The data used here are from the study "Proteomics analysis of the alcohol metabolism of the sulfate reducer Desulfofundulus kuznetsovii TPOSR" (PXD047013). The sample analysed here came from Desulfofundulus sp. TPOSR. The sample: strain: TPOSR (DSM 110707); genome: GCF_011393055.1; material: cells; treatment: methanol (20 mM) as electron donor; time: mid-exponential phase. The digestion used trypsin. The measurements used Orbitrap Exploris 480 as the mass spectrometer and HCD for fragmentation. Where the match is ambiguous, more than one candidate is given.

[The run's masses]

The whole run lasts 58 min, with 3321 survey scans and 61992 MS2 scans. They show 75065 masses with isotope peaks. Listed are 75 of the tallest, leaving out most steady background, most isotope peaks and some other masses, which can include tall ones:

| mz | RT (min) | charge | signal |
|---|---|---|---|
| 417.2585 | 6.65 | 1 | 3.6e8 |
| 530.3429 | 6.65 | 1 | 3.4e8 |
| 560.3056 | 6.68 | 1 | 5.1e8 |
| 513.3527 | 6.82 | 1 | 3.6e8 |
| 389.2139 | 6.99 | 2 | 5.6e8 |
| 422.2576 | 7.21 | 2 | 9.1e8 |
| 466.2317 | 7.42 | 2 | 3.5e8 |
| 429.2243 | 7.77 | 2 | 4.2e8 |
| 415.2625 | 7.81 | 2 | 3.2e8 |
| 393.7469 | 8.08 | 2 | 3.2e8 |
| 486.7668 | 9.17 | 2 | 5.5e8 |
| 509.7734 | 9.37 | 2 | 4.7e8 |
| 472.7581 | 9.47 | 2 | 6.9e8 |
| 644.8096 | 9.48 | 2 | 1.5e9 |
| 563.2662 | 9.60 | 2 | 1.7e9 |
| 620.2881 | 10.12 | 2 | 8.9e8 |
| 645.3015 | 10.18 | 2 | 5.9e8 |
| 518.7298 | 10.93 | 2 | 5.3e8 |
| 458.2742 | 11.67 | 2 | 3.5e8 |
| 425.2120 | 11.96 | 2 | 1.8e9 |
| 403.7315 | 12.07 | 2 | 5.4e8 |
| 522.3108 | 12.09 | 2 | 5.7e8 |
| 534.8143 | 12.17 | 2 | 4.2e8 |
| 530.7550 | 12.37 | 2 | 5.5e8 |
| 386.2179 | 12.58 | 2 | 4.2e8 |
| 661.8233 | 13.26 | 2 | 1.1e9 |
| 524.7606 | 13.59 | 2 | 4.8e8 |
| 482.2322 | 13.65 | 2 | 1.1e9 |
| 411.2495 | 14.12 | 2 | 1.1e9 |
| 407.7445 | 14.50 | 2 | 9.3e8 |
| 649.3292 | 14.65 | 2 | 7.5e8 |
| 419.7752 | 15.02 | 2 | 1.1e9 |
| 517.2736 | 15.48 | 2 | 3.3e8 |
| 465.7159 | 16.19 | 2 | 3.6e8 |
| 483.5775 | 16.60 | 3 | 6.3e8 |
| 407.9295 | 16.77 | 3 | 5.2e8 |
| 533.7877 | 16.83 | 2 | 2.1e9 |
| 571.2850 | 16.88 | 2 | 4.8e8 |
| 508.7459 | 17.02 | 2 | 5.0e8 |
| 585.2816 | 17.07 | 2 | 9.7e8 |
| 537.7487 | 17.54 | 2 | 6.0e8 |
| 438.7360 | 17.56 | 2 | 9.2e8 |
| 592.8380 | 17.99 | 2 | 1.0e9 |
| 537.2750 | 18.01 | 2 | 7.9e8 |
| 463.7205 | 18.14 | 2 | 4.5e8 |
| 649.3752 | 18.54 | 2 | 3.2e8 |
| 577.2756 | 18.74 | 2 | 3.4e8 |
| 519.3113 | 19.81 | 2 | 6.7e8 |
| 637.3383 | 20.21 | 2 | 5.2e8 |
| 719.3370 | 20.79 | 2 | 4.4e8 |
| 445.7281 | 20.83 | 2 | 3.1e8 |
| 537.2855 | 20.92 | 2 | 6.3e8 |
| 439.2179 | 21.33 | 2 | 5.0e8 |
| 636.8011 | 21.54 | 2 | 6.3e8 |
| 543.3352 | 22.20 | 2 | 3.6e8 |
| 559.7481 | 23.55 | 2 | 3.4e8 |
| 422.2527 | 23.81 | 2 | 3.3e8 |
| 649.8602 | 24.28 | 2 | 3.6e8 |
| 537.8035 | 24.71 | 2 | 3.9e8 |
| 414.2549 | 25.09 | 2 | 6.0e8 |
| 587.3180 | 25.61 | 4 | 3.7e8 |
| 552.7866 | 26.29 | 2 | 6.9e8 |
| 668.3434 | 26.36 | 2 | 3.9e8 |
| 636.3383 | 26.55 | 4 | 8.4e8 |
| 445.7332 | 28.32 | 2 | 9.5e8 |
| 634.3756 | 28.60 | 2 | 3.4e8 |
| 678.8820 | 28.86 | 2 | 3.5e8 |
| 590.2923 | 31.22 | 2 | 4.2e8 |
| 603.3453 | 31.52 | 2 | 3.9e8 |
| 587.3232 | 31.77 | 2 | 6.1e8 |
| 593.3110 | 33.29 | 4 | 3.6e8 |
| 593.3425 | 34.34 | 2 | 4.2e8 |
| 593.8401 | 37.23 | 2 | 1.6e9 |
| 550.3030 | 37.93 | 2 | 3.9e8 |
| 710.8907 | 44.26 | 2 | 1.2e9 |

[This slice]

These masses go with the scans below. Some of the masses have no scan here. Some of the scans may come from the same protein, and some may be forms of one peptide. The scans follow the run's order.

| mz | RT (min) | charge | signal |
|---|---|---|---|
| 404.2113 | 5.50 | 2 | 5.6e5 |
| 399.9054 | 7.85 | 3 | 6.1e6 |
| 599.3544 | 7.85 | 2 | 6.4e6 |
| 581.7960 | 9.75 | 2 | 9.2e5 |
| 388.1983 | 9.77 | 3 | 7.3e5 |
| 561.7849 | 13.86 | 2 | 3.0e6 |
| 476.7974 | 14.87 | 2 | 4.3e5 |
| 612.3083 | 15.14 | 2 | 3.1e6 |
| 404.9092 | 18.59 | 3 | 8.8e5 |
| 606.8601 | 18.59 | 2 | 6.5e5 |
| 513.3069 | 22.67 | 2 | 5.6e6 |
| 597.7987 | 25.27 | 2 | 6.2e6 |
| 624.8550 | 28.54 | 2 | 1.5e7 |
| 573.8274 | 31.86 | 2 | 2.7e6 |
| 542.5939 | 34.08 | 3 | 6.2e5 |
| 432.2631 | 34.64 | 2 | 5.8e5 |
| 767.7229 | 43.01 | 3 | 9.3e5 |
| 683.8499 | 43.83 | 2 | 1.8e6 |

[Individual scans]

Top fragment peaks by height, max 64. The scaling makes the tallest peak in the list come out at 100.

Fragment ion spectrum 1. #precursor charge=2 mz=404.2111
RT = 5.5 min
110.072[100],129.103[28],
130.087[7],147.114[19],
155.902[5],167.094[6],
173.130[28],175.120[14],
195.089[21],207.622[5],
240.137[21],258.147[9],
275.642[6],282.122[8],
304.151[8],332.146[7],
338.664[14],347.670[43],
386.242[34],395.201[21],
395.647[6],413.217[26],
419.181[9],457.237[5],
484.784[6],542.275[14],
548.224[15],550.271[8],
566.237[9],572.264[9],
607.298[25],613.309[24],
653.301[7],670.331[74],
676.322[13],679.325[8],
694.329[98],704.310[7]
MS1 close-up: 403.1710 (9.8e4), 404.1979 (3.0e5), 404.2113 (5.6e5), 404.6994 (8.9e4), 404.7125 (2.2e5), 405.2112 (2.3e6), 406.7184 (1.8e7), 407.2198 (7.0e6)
Putative IDs:
#1 LSGHHEK (very strong)
Protein: tRNA (guanine-N(1)-)-methyltransferase (trmD, A0A1M6KUN3, Desulfofundulus thermosubterraneus)
Ions assigned: 110.072 immonium H, 129.103 y1-H2O+, 130.087 y1-NH3+, 147.114 y1+, 167.094 internal GH-CO, 173.130 a2+, 195.089 internal GH, 240.137 b3-H2O+, 258.147 b3+, 275.642 y4++, 282.122 internal SGH, 304.151 y5++, 338.664 y6-H2O++, 347.670 y6++, 395.201 b4+, 413.217 y3+, 419.181 internal SGHH, 550.271 y4+, 607.298 y5+, 676.322 y6-H2O+, 694.329 y6+

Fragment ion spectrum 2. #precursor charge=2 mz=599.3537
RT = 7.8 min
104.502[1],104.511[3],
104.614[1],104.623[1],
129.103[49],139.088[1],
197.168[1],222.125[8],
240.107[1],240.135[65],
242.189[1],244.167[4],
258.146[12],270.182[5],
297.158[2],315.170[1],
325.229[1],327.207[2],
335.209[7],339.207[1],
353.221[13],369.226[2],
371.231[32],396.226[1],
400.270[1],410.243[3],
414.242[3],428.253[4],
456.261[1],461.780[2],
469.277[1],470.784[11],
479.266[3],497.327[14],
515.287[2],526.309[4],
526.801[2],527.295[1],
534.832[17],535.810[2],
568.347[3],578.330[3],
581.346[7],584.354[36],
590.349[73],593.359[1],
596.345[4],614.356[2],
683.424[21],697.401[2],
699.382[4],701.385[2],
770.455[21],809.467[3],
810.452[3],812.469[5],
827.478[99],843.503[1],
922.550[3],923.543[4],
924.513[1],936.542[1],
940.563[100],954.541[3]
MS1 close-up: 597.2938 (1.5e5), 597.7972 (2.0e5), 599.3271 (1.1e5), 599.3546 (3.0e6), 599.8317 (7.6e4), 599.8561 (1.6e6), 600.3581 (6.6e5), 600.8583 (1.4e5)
Putative IDs:
#1 EKLGSVSPRPK (very strong)
Protein: Stage 0 sporulation protein A homolog (SAMN02745219_02223, A0A1M6I6U1, Desulfofundulus thermosubterraneus)
Ions assigned: 129.103 y1-H2O+, 240.135 b2-H2O+, 242.189 internal KL, 244.167 y2+, 258.146 b2+, 353.221 b3-H2O+, 371.231 b3+, 400.270 y3+, 410.243 b4-H2O+, 414.242 y8++, 428.253 b4+, 461.780 y9-H2O++, 470.784 y9++, 497.327 y4+, 515.287 b5+, 534.832 y10++, 584.354 y5+, 590.349 precursor-H2O++, 596.345 b6-H2O+, 614.356 b6+, 683.424 y6+, 701.385 b7+, 770.455 y7+, 809.467 y8-H2O+, 810.452 y8-NH3+, 827.478 y8+, 922.550 y9-H2O+, 923.543 y9-NH3+, 940.563 y9+, 954.541 b9+

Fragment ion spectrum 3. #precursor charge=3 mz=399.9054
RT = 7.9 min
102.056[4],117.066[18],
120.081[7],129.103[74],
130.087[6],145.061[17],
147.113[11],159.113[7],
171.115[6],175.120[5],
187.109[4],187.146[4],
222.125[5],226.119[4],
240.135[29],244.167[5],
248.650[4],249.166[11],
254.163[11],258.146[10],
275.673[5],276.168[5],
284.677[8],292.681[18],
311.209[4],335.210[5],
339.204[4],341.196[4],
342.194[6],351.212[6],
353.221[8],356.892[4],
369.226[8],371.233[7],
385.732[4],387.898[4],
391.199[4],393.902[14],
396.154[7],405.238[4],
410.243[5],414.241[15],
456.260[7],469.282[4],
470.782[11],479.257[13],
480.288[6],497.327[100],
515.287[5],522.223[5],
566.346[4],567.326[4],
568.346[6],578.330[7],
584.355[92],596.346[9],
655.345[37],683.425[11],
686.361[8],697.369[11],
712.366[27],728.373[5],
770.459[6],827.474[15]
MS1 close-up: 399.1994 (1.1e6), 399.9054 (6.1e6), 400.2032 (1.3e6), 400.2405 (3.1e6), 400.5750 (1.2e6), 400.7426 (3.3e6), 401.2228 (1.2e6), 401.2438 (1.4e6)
The same neutral mass as scan 2, at another charge and at about the same time. Shared peaks include that scan's y2+, y4+, y5+, y6+, y7+, y8+, y8++ and y9++.
Putative IDs:
#1 EKLGSVSPRPK (very strong)
Protein: Stage 0 sporulation protein A homolog (SAMN02745219_02223, A0A1M6I6U1, Desulfofundulus thermosubterraneus)
Ions assigned: 102.056 a1+, 117.066 internal GS-CO, 129.103 y1-H2O+, 130.087 y1-NH3+, 145.061 internal GS, 147.113 y1+, 159.113 internal SV-CO, 171.115 internal LG, 187.109 internal SV, 240.135 b2-H2O+, 244.167 y2+, 249.166 y4++, 254.163 internal PR, 258.146 b2+, 292.681 y5++, 341.196 internal SPR, 342.194 b7-H2O++, 353.221 b3-H2O+, 356.892 y10+++, 371.233 b3+, 385.732 y7++, 393.902 precursor-H2O+++, 405.238 y8-H2O++, 410.243 b4-H2O+, 414.241 y8++, 470.782 y9++, 480.288 y4-NH3+, 497.327 y4+, 515.287 b5+, 566.346 y5-H2O+, 567.326 y5-NH3+, 584.355 y5+, 596.346 b6-H2O+, 683.425 y6+, 770.459 y7+, 827.474 y8+

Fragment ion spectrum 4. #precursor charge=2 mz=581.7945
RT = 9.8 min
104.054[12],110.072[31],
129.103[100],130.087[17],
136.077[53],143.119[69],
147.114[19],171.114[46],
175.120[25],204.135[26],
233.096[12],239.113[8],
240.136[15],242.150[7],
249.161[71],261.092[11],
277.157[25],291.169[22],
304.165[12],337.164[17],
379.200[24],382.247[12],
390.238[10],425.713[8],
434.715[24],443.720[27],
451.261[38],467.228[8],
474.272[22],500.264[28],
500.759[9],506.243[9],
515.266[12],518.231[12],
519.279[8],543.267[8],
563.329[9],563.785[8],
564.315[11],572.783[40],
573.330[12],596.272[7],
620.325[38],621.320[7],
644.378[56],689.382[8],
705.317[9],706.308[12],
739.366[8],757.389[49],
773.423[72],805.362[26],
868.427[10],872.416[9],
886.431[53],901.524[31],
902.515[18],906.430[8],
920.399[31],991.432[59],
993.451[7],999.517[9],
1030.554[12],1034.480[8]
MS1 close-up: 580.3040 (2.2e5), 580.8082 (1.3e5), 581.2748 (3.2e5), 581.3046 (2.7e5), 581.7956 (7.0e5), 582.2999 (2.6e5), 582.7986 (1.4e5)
Putative IDs:
#1 YLEHTEVSGK (very strong)
Protein: ATP-binding protein (SAMN02745219_01082, A0A1M6E0A6, Desulfofundulus thermosubterraneus)
Ions assigned: 110.072 immonium H, 129.103 y1-H2O+, 130.087 y1-NH3+, 136.077 immonium Y, 147.114 y1+, 204.135 y2+, 239.113 internal HT, 249.161 a2+, 277.157 b2+, 291.169 y3+, 379.200 y7++, 390.238 y4+, 434.715 y8-H2O++, 443.720 y8++, 467.228 internal HTEV, 500.264 y9++, 515.266 a4+, 519.279 y5+, 543.267 b4+, 572.783 precursor-H2O++, 620.325 y6+, 757.389 y7+, 868.427 y8-H2O+, 872.416 b7+, 886.431 y8+, 999.517 y9+

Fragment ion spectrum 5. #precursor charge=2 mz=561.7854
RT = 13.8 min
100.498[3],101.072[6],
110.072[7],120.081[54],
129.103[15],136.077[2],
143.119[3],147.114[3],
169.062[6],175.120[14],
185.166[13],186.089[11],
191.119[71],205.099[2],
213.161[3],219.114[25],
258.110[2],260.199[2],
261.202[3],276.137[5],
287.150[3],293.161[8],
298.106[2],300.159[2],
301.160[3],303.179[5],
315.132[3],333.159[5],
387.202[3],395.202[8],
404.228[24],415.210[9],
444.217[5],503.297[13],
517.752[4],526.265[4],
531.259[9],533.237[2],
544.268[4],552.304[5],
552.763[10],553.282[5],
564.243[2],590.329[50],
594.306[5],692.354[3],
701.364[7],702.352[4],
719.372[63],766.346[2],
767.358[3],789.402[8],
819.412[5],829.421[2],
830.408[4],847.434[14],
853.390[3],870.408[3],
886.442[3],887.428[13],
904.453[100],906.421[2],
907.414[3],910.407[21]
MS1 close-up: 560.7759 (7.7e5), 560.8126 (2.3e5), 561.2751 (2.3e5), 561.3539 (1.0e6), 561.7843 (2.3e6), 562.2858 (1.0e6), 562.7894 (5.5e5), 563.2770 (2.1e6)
Putative IDs:
#1 AFGQESVTQR (very strong)
Protein: Stage 0 sporulation protein A homolog (SAMN02745219_02223, A0A1M6I6U1, Desulfofundulus thermosubterraneus)
Ions assigned: 101.072 immonium Q, 120.081 immonium F, 175.120 y1+, 186.089 internal GQ, 191.119 a2+, 205.099 internal FG, 219.114 b2+, 258.110 internal QE, 276.137 b3+, 303.179 y2+, 315.132 internal GQE, 333.159 internal FGQ, 387.202 y3-NH3+, 404.228 y3+, 415.210 y7-H2O++, 444.217 y8-NH3++, 503.297 y4+, 517.752 y9-NH3++, 526.265 y9++, 533.237 b5+, 590.329 y5+, 701.364 y6-H2O+, 702.352 y6-NH3+, 719.372 y6+, 829.421 y7-H2O+, 830.408 y7-NH3+, 847.434 y7+, 886.442 y8-H2O+, 887.428 y8-NH3+, 904.453 y8+

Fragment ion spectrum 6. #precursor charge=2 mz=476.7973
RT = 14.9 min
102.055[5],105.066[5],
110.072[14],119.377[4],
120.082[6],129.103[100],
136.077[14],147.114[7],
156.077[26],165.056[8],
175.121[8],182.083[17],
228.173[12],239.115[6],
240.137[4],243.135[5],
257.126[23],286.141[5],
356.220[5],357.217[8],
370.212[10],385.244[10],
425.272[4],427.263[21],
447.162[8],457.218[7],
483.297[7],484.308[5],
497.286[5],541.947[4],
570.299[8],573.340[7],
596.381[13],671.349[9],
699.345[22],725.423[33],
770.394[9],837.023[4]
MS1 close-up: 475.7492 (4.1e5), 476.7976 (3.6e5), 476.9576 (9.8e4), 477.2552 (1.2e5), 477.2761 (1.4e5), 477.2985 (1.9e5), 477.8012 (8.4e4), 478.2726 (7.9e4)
Putative IDs:
#1 VKELIITH (very strong)
Protein: Ribonuclease BN, tRNA processing enzyme (SAMN02745219_02468, A0A1M6J057, Desulfofundulus thermosubterraneus)
Ions assigned: 102.055 immonium E, 110.072 immonium H, 156.077 y1+, 228.173 b2+, 239.115 y2-H2O+, 257.126 y2+, 356.220 internal ELI, 357.217 b3+, 370.212 y3+, 427.263 y7++, 483.297 y4+, 596.381 y5+, 725.423 y6+

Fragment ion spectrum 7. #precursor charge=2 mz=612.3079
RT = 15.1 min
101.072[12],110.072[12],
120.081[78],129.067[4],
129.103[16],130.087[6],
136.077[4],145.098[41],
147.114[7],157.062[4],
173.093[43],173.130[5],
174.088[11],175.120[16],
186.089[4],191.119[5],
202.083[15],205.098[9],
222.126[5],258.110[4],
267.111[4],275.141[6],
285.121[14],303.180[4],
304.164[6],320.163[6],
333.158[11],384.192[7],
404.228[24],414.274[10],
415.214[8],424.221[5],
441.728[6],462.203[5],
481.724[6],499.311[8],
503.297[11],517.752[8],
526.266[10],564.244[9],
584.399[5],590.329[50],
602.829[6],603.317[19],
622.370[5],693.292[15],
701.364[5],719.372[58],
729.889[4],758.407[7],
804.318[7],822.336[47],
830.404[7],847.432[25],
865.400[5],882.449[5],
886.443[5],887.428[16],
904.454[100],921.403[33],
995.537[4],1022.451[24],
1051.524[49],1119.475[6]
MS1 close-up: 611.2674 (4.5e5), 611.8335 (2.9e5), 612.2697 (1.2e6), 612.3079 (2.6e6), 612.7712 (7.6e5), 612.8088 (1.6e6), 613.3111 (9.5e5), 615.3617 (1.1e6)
Against scan 5, the neutral mass is about 101.05 Da heavier. Recurring here: that scan's y2+, y3+, y4+, y5+, y6+, y7+, y8+ and y9++. Shifted by that mass: that scan's b2+ to 320.163 (b3+ here).
Putative IDs:
#1 TAFGQESVTQR (very strong)
Protein: Stage 0 sporulation protein A homolog (SAMN02745219_02223, A0A1M6I6U1, Desulfofundulus thermosubterraneus)
Ions assigned: 101.072 immonium Q, 120.081 immonium F, 145.098 a2+, 173.093 b2+, 175.120 y1+, 186.089 internal GQ, 205.098 internal FG, 258.110 internal QE, 303.180 y2+, 320.163 b3+, 333.158 internal FGQ, 404.228 y3+, 415.214 y7-H2O++, 424.221 y7++, 462.203 internal FGQE, 503.297 y4+, 517.752 y9-NH3++, 526.266 y9++, 590.329 y5+, 701.364 y6-H2O+, 719.372 y6+, 830.404 y7-NH3+, 847.432 y7+, 886.443 y8-H2O+, 887.428 y8-NH3+, 904.454 y8+, 1051.524 y9+

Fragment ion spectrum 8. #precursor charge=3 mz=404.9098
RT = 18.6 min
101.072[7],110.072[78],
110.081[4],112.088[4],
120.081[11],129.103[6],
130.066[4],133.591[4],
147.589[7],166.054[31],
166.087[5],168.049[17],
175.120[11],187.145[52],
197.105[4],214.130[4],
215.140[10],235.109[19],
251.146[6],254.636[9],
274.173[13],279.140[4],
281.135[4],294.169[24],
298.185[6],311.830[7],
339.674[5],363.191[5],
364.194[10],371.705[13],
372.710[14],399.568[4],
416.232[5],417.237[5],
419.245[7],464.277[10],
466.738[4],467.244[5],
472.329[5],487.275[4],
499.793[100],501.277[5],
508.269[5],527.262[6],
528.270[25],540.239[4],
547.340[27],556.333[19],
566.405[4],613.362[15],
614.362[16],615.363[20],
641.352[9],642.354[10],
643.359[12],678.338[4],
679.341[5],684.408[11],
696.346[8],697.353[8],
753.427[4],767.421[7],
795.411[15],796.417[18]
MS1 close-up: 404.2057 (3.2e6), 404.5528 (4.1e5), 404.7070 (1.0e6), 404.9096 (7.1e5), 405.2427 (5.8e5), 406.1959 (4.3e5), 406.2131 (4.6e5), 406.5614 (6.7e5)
Putative IDs:
#1 TLASRPDLLAR (very strong)
Protein: tRNA (guanine-N(1)-)-methyltransferase (trmD, A0A1M6KUN3, Desulfofundulus thermosubterraneus)
Ions assigned: 112.088 immonium R-NH3, 175.120 y1+, 187.145 a2+, 215.140 b2+, 464.277 y8++, 472.329 y4+, 499.793 y9++, 556.333 y10++, 684.408 y6+

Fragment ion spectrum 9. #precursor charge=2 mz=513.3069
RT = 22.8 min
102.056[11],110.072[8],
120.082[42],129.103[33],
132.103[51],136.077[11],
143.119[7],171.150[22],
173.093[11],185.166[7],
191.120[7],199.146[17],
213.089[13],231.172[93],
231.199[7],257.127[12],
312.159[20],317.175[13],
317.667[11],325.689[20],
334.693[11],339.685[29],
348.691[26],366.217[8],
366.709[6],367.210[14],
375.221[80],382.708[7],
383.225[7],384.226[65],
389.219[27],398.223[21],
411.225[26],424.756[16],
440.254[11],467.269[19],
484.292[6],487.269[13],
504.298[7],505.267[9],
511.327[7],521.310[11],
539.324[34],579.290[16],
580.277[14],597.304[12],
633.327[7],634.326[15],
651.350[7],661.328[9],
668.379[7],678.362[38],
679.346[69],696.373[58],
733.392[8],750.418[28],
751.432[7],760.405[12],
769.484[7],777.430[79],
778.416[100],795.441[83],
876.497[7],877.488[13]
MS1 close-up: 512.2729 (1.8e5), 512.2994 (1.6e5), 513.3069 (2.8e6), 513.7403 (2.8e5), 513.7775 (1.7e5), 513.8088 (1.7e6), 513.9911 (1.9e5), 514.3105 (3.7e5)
Putative IDs:
#1 QQKPDVVVL (very strong)
Protein: Stage 0 sporulation protein A homolog (SAMN02745219_02223, A0A1M6I6U1, Desulfofundulus thermosubterraneus)
Ions assigned: 132.103 y1+, 171.150 internal VV-CO, 199.146 internal VV, 213.089 internal PD, 231.172 y2+, 257.127 b2+, 312.159 internal PDV, 339.685 b6-H2O++, 348.691 b6++, 367.210 b3-H2O+, 389.219 b7-H2O++, 398.223 b7++, 411.225 internal PDVV, 440.254 internal KPDV, 504.298 precursor-H2O++, 579.290 b5-H2O+, 580.277 b5-NH3+, 597.304 b5+, 668.379 a6+, 678.362 b6-H2O+, 679.346 b6-NH3+, 696.373 b6+, 769.484 y7+, 777.430 b7-H2O+, 778.416 b7-NH3+, 795.441 b7+, 876.497 b8-H2O+, 877.488 b8-NH3+

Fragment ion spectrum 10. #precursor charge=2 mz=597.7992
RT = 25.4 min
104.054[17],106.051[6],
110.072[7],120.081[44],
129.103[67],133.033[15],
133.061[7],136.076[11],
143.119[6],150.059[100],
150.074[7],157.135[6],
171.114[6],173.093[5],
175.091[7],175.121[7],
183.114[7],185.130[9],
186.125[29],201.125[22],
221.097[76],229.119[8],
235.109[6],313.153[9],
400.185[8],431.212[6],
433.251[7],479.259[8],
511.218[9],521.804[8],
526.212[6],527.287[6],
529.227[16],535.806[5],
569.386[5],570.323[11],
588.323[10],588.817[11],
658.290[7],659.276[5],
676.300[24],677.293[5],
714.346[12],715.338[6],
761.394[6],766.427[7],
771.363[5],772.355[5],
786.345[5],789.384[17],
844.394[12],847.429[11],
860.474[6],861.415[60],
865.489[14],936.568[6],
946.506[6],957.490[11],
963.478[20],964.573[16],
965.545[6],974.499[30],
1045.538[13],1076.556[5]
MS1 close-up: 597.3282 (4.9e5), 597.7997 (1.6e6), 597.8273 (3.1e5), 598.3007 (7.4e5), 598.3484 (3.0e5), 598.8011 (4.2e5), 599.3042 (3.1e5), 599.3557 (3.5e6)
Putative IDs:
#1 GKPTNSEFIAM (very strong)
Protein: Stage 0 sporulation protein A homolog (SAMN02745219_02223, A0A1M6I6U1, Desulfofundulus thermosubterraneus)
Ions assigned: 104.054 immonium M, 120.081 immonium F, 150.059 y1+, 157.135 internal IA-CO, 185.130 internal IA, 186.125 b2+, 221.097 y2+, 313.153 internal PTN, 400.185 internal PTNS, 431.212 b8++, 529.227 internal PTNSE, 676.300 internal PTNSEF, 714.346 b7+, 844.394 b8-NH3+, 861.415 b8+, 946.506 a9+, 974.499 b9+, 1045.538 b10+

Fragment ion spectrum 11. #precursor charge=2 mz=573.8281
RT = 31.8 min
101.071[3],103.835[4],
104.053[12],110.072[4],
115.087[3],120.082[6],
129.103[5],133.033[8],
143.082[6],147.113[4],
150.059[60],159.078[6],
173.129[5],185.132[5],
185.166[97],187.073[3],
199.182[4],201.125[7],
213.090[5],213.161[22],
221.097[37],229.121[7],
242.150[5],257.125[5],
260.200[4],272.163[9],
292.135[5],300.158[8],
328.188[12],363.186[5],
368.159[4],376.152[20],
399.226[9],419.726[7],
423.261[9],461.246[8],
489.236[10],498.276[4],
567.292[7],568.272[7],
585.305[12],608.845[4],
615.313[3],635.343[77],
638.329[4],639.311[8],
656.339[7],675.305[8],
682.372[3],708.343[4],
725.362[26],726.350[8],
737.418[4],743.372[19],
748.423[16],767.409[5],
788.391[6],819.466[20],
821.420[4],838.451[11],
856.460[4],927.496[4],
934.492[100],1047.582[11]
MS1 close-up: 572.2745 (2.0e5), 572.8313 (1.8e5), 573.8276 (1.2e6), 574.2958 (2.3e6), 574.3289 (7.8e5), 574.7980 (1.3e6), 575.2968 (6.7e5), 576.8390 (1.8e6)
Putative IDs:
#1 VIDALPDYLK (very strong)
Protein: TatD DNase family protein (SAMN02745219_02732, A0A1M6JY04, Desulfofundulus thermosubterraneus)
Ions assigned: 129.103 y1-H2O+, 147.113 y1+, 159.078 internal DA-CO, 185.166 a2+, 187.073 internal DA, 201.125 internal ID-CO, 213.090 internal PD, 213.161 b2+, 229.121 internal ID, 260.200 y2+, 300.158 internal IDA, 328.188 b3+, 376.152 internal PDY, 399.226 b4+, 423.261 y3+, 489.236 internal LPDY, 635.343 y5+, 748.423 y6+, 819.466 y7+, 934.492 y8+, 1047.582 y9+

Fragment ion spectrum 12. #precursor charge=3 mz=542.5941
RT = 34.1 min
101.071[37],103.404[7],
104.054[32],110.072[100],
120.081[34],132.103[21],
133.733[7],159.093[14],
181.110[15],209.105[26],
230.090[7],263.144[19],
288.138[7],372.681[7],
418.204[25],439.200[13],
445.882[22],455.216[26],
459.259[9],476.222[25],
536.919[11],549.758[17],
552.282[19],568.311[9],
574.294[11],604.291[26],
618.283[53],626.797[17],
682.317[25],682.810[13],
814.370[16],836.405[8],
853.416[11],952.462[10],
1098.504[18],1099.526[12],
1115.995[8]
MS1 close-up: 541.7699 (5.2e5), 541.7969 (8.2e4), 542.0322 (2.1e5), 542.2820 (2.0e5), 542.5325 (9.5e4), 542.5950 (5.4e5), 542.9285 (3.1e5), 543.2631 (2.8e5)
Putative IDs:
#1 HAETLFDHFHQML (very strong)
Protein: TatD DNase family protein (SAMN02745219_02732, A0A1M6JY04, Desulfofundulus thermosubterraneus)
Ions assigned: 101.071 immonium Q, 104.054 immonium M, 110.072 immonium H, 120.081 immonium F, 132.103 y1+, 181.110 a2+, 209.105 b2+, 263.144 y2+, 439.200 b4+, 476.222 b8++, 536.919 precursor-NH3+++, 549.758 b9++, 552.282 b5+, 618.283 b10++, 682.317 b11++, 1098.504 b9+

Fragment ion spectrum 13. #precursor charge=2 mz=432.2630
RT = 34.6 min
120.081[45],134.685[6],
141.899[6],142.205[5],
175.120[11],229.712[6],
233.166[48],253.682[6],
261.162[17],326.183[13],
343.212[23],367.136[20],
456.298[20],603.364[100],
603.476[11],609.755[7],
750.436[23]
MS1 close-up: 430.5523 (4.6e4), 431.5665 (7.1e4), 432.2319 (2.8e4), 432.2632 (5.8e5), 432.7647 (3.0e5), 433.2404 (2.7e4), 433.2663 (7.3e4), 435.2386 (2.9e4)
Putative IDs:
#1 LFFLPAR (very strong)
Protein: Ribonuclease BN, tRNA processing enzyme (SAMN02745219_02468, A0A1M6J057, Desulfofundulus thermosubterraneus)
Ions assigned: 120.081 immonium F, 175.120 y1+, 233.166 a2+, 261.162 b2+, 326.183 y3-NH3+, 343.212 y3+, 456.298 y4+, 603.364 y5+, 750.436 y6+

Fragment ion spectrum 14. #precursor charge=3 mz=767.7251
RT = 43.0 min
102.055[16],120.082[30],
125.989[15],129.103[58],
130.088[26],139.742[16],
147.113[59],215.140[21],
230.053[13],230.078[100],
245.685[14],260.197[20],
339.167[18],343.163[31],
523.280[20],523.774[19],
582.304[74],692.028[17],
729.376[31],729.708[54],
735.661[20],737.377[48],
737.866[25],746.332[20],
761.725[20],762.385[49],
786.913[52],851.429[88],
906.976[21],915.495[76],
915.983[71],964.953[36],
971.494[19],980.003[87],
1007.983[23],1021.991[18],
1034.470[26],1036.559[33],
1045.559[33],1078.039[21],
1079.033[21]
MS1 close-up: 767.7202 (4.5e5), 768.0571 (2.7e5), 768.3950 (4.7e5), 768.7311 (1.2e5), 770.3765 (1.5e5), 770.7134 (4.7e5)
Putative IDs:
#1 DNLEKEVGELEEEERELLK (very strong)
Protein: Tetratricopeptide repeat-containing protein (SAMN02745219_01512, A0A1M6FQ53, Desulfofundulus thermosubterraneus)
Ions assigned: 102.055 immonium E, 129.103 y1-H2O+, 130.088 y1-NH3+, 147.113 y1+, 230.078 b2+, 260.197 y2+, 343.163 b3+, 523.280 y8++, 729.376 y18+++, 729.708 y18+++ isotope, 737.377 y12++, 761.725 precursor-H2O+++, 786.913 y13++, 851.429 y14++, 906.976 y15-NH3++, 915.495 y15++, 964.953 b16++, 971.494 y16-NH3++, 980.003 y16++, 1036.559 y17++, 1045.559 y8+, 1078.039 b18++

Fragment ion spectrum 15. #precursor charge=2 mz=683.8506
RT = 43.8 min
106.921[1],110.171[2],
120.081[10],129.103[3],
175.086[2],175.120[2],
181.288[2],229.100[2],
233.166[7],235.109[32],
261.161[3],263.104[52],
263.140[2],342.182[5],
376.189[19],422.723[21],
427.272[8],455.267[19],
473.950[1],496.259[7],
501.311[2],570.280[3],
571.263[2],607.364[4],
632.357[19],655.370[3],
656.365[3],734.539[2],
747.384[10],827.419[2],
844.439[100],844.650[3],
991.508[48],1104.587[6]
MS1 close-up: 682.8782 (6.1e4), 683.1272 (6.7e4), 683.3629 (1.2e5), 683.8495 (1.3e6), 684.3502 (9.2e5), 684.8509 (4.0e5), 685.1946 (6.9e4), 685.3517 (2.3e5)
Putative IDs:
#1 DFIFPDMNIVR (very strong)
Protein: ATP-binding protein (SAMN02745219_01082, A0A1M6E0A6, Desulfofundulus thermosubterraneus)
Ions assigned: 120.081 immonium F, 175.120 y1+, 233.166 internal FI-CO, 235.109 a2+, 261.161 internal FI, 263.104 b2+, 376.189 b3+, 422.723 y7++, 496.259 y8++, 501.311 y4+, 632.357 y5+, 747.384 y6+, 827.419 y7-NH3+, 844.439 y7+, 991.508 y8+, 1104.587 y9+

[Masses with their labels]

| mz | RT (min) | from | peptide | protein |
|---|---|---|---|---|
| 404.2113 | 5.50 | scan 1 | LSGHHEK | trmD |
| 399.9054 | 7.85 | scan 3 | EKLGSVSPRPK | Stage 0 sporulation protein A homolog (A0A1M6I6U1) |
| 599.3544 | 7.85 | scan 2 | EKLGSVSPRPK | Stage 0 sporulation protein A homolog (A0A1M6I6U1) |
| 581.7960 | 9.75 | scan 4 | YLEHTEVSGK | ATP-binding protein (A0A1M6E0A6) |
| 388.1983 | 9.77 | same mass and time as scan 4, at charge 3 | YLEHTEVSGK | ATP-binding protein (A0A1M6E0A6) |
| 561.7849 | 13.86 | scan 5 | AFGQESVTQR | Stage 0 sporulation protein A homolog (A0A1M6I6U1) |
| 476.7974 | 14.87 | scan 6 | VKELIITH | Ribonuclease BN, tRNA processing enzyme (A0A1M6J057) |
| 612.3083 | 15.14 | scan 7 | TAFGQESVTQR | Stage 0 sporulation protein A homolog (A0A1M6I6U1) |
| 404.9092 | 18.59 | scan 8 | TLASRPDLLAR | trmD |
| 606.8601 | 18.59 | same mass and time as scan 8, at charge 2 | TLASRPDLLAR | trmD |
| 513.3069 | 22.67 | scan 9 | QQKPDVVVL | Stage 0 sporulation protein A homolog (A0A1M6I6U1) |
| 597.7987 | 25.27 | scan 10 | GKPTNSEFIAM | Stage 0 sporulation protein A homolog (A0A1M6I6U1) |
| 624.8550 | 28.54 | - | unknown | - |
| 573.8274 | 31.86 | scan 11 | VIDALPDYLK | TatD DNase family protein (A0A1M6JY04) |
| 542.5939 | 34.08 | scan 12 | HAETLFDHFHQML | TatD DNase family protein (A0A1M6JY04) |
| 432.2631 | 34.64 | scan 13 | LFFLPAR | Ribonuclease BN, tRNA processing enzyme (A0A1M6J057) |
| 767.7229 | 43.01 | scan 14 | DNLEKEVGELEEEERELLK | Tetratricopeptide repeat-containing protein (A0A1M6FQ53) |
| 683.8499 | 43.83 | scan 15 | DFIFPDMNIVR | ATP-binding protein (A0A1M6E0A6) |

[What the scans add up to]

- Scans 1 and 8: 2 peptides of tRNA (guanine-N(1)-)-methyltransferase (trmD, A0A1M6KUN3, Desulfofundulus thermosubterraneus). These scans cover residues 197-203 and 216-226 of its 252 residues.
- Scans 2, 3, 5, 7, 9 and 10: 5 peptides of Stage 0 sporulation protein A homolog (SAMN02745219_02223, A0A1M6I6U1, Desulfofundulus thermosubterraneus). These scans cover residues 49-57, 71-81, 86-96 and 232-242 of its 254 residues.
- Scans 4 and 15: 2 peptides of ATP-binding protein (SAMN02745219_01082, A0A1M6E0A6, Desulfofundulus thermosubterraneus). These scans cover residues 5-15 and 354-363 of its 1134 residues.
- Scans 6 and 13: 2 peptides of Ribonuclease BN, tRNA processing enzyme (SAMN02745219_02468, A0A1M6J057, Desulfofundulus thermosubterraneus). These scans cover residues 139-145 and 216-223 of its 257 residues.
- Scans 11 and 12: 2 peptides of TatD DNase family protein (SAMN02745219_02732, A0A1M6JY04, Desulfofundulus thermosubterraneus). These scans cover residues 41-53 and 85-94 of its 253 residues.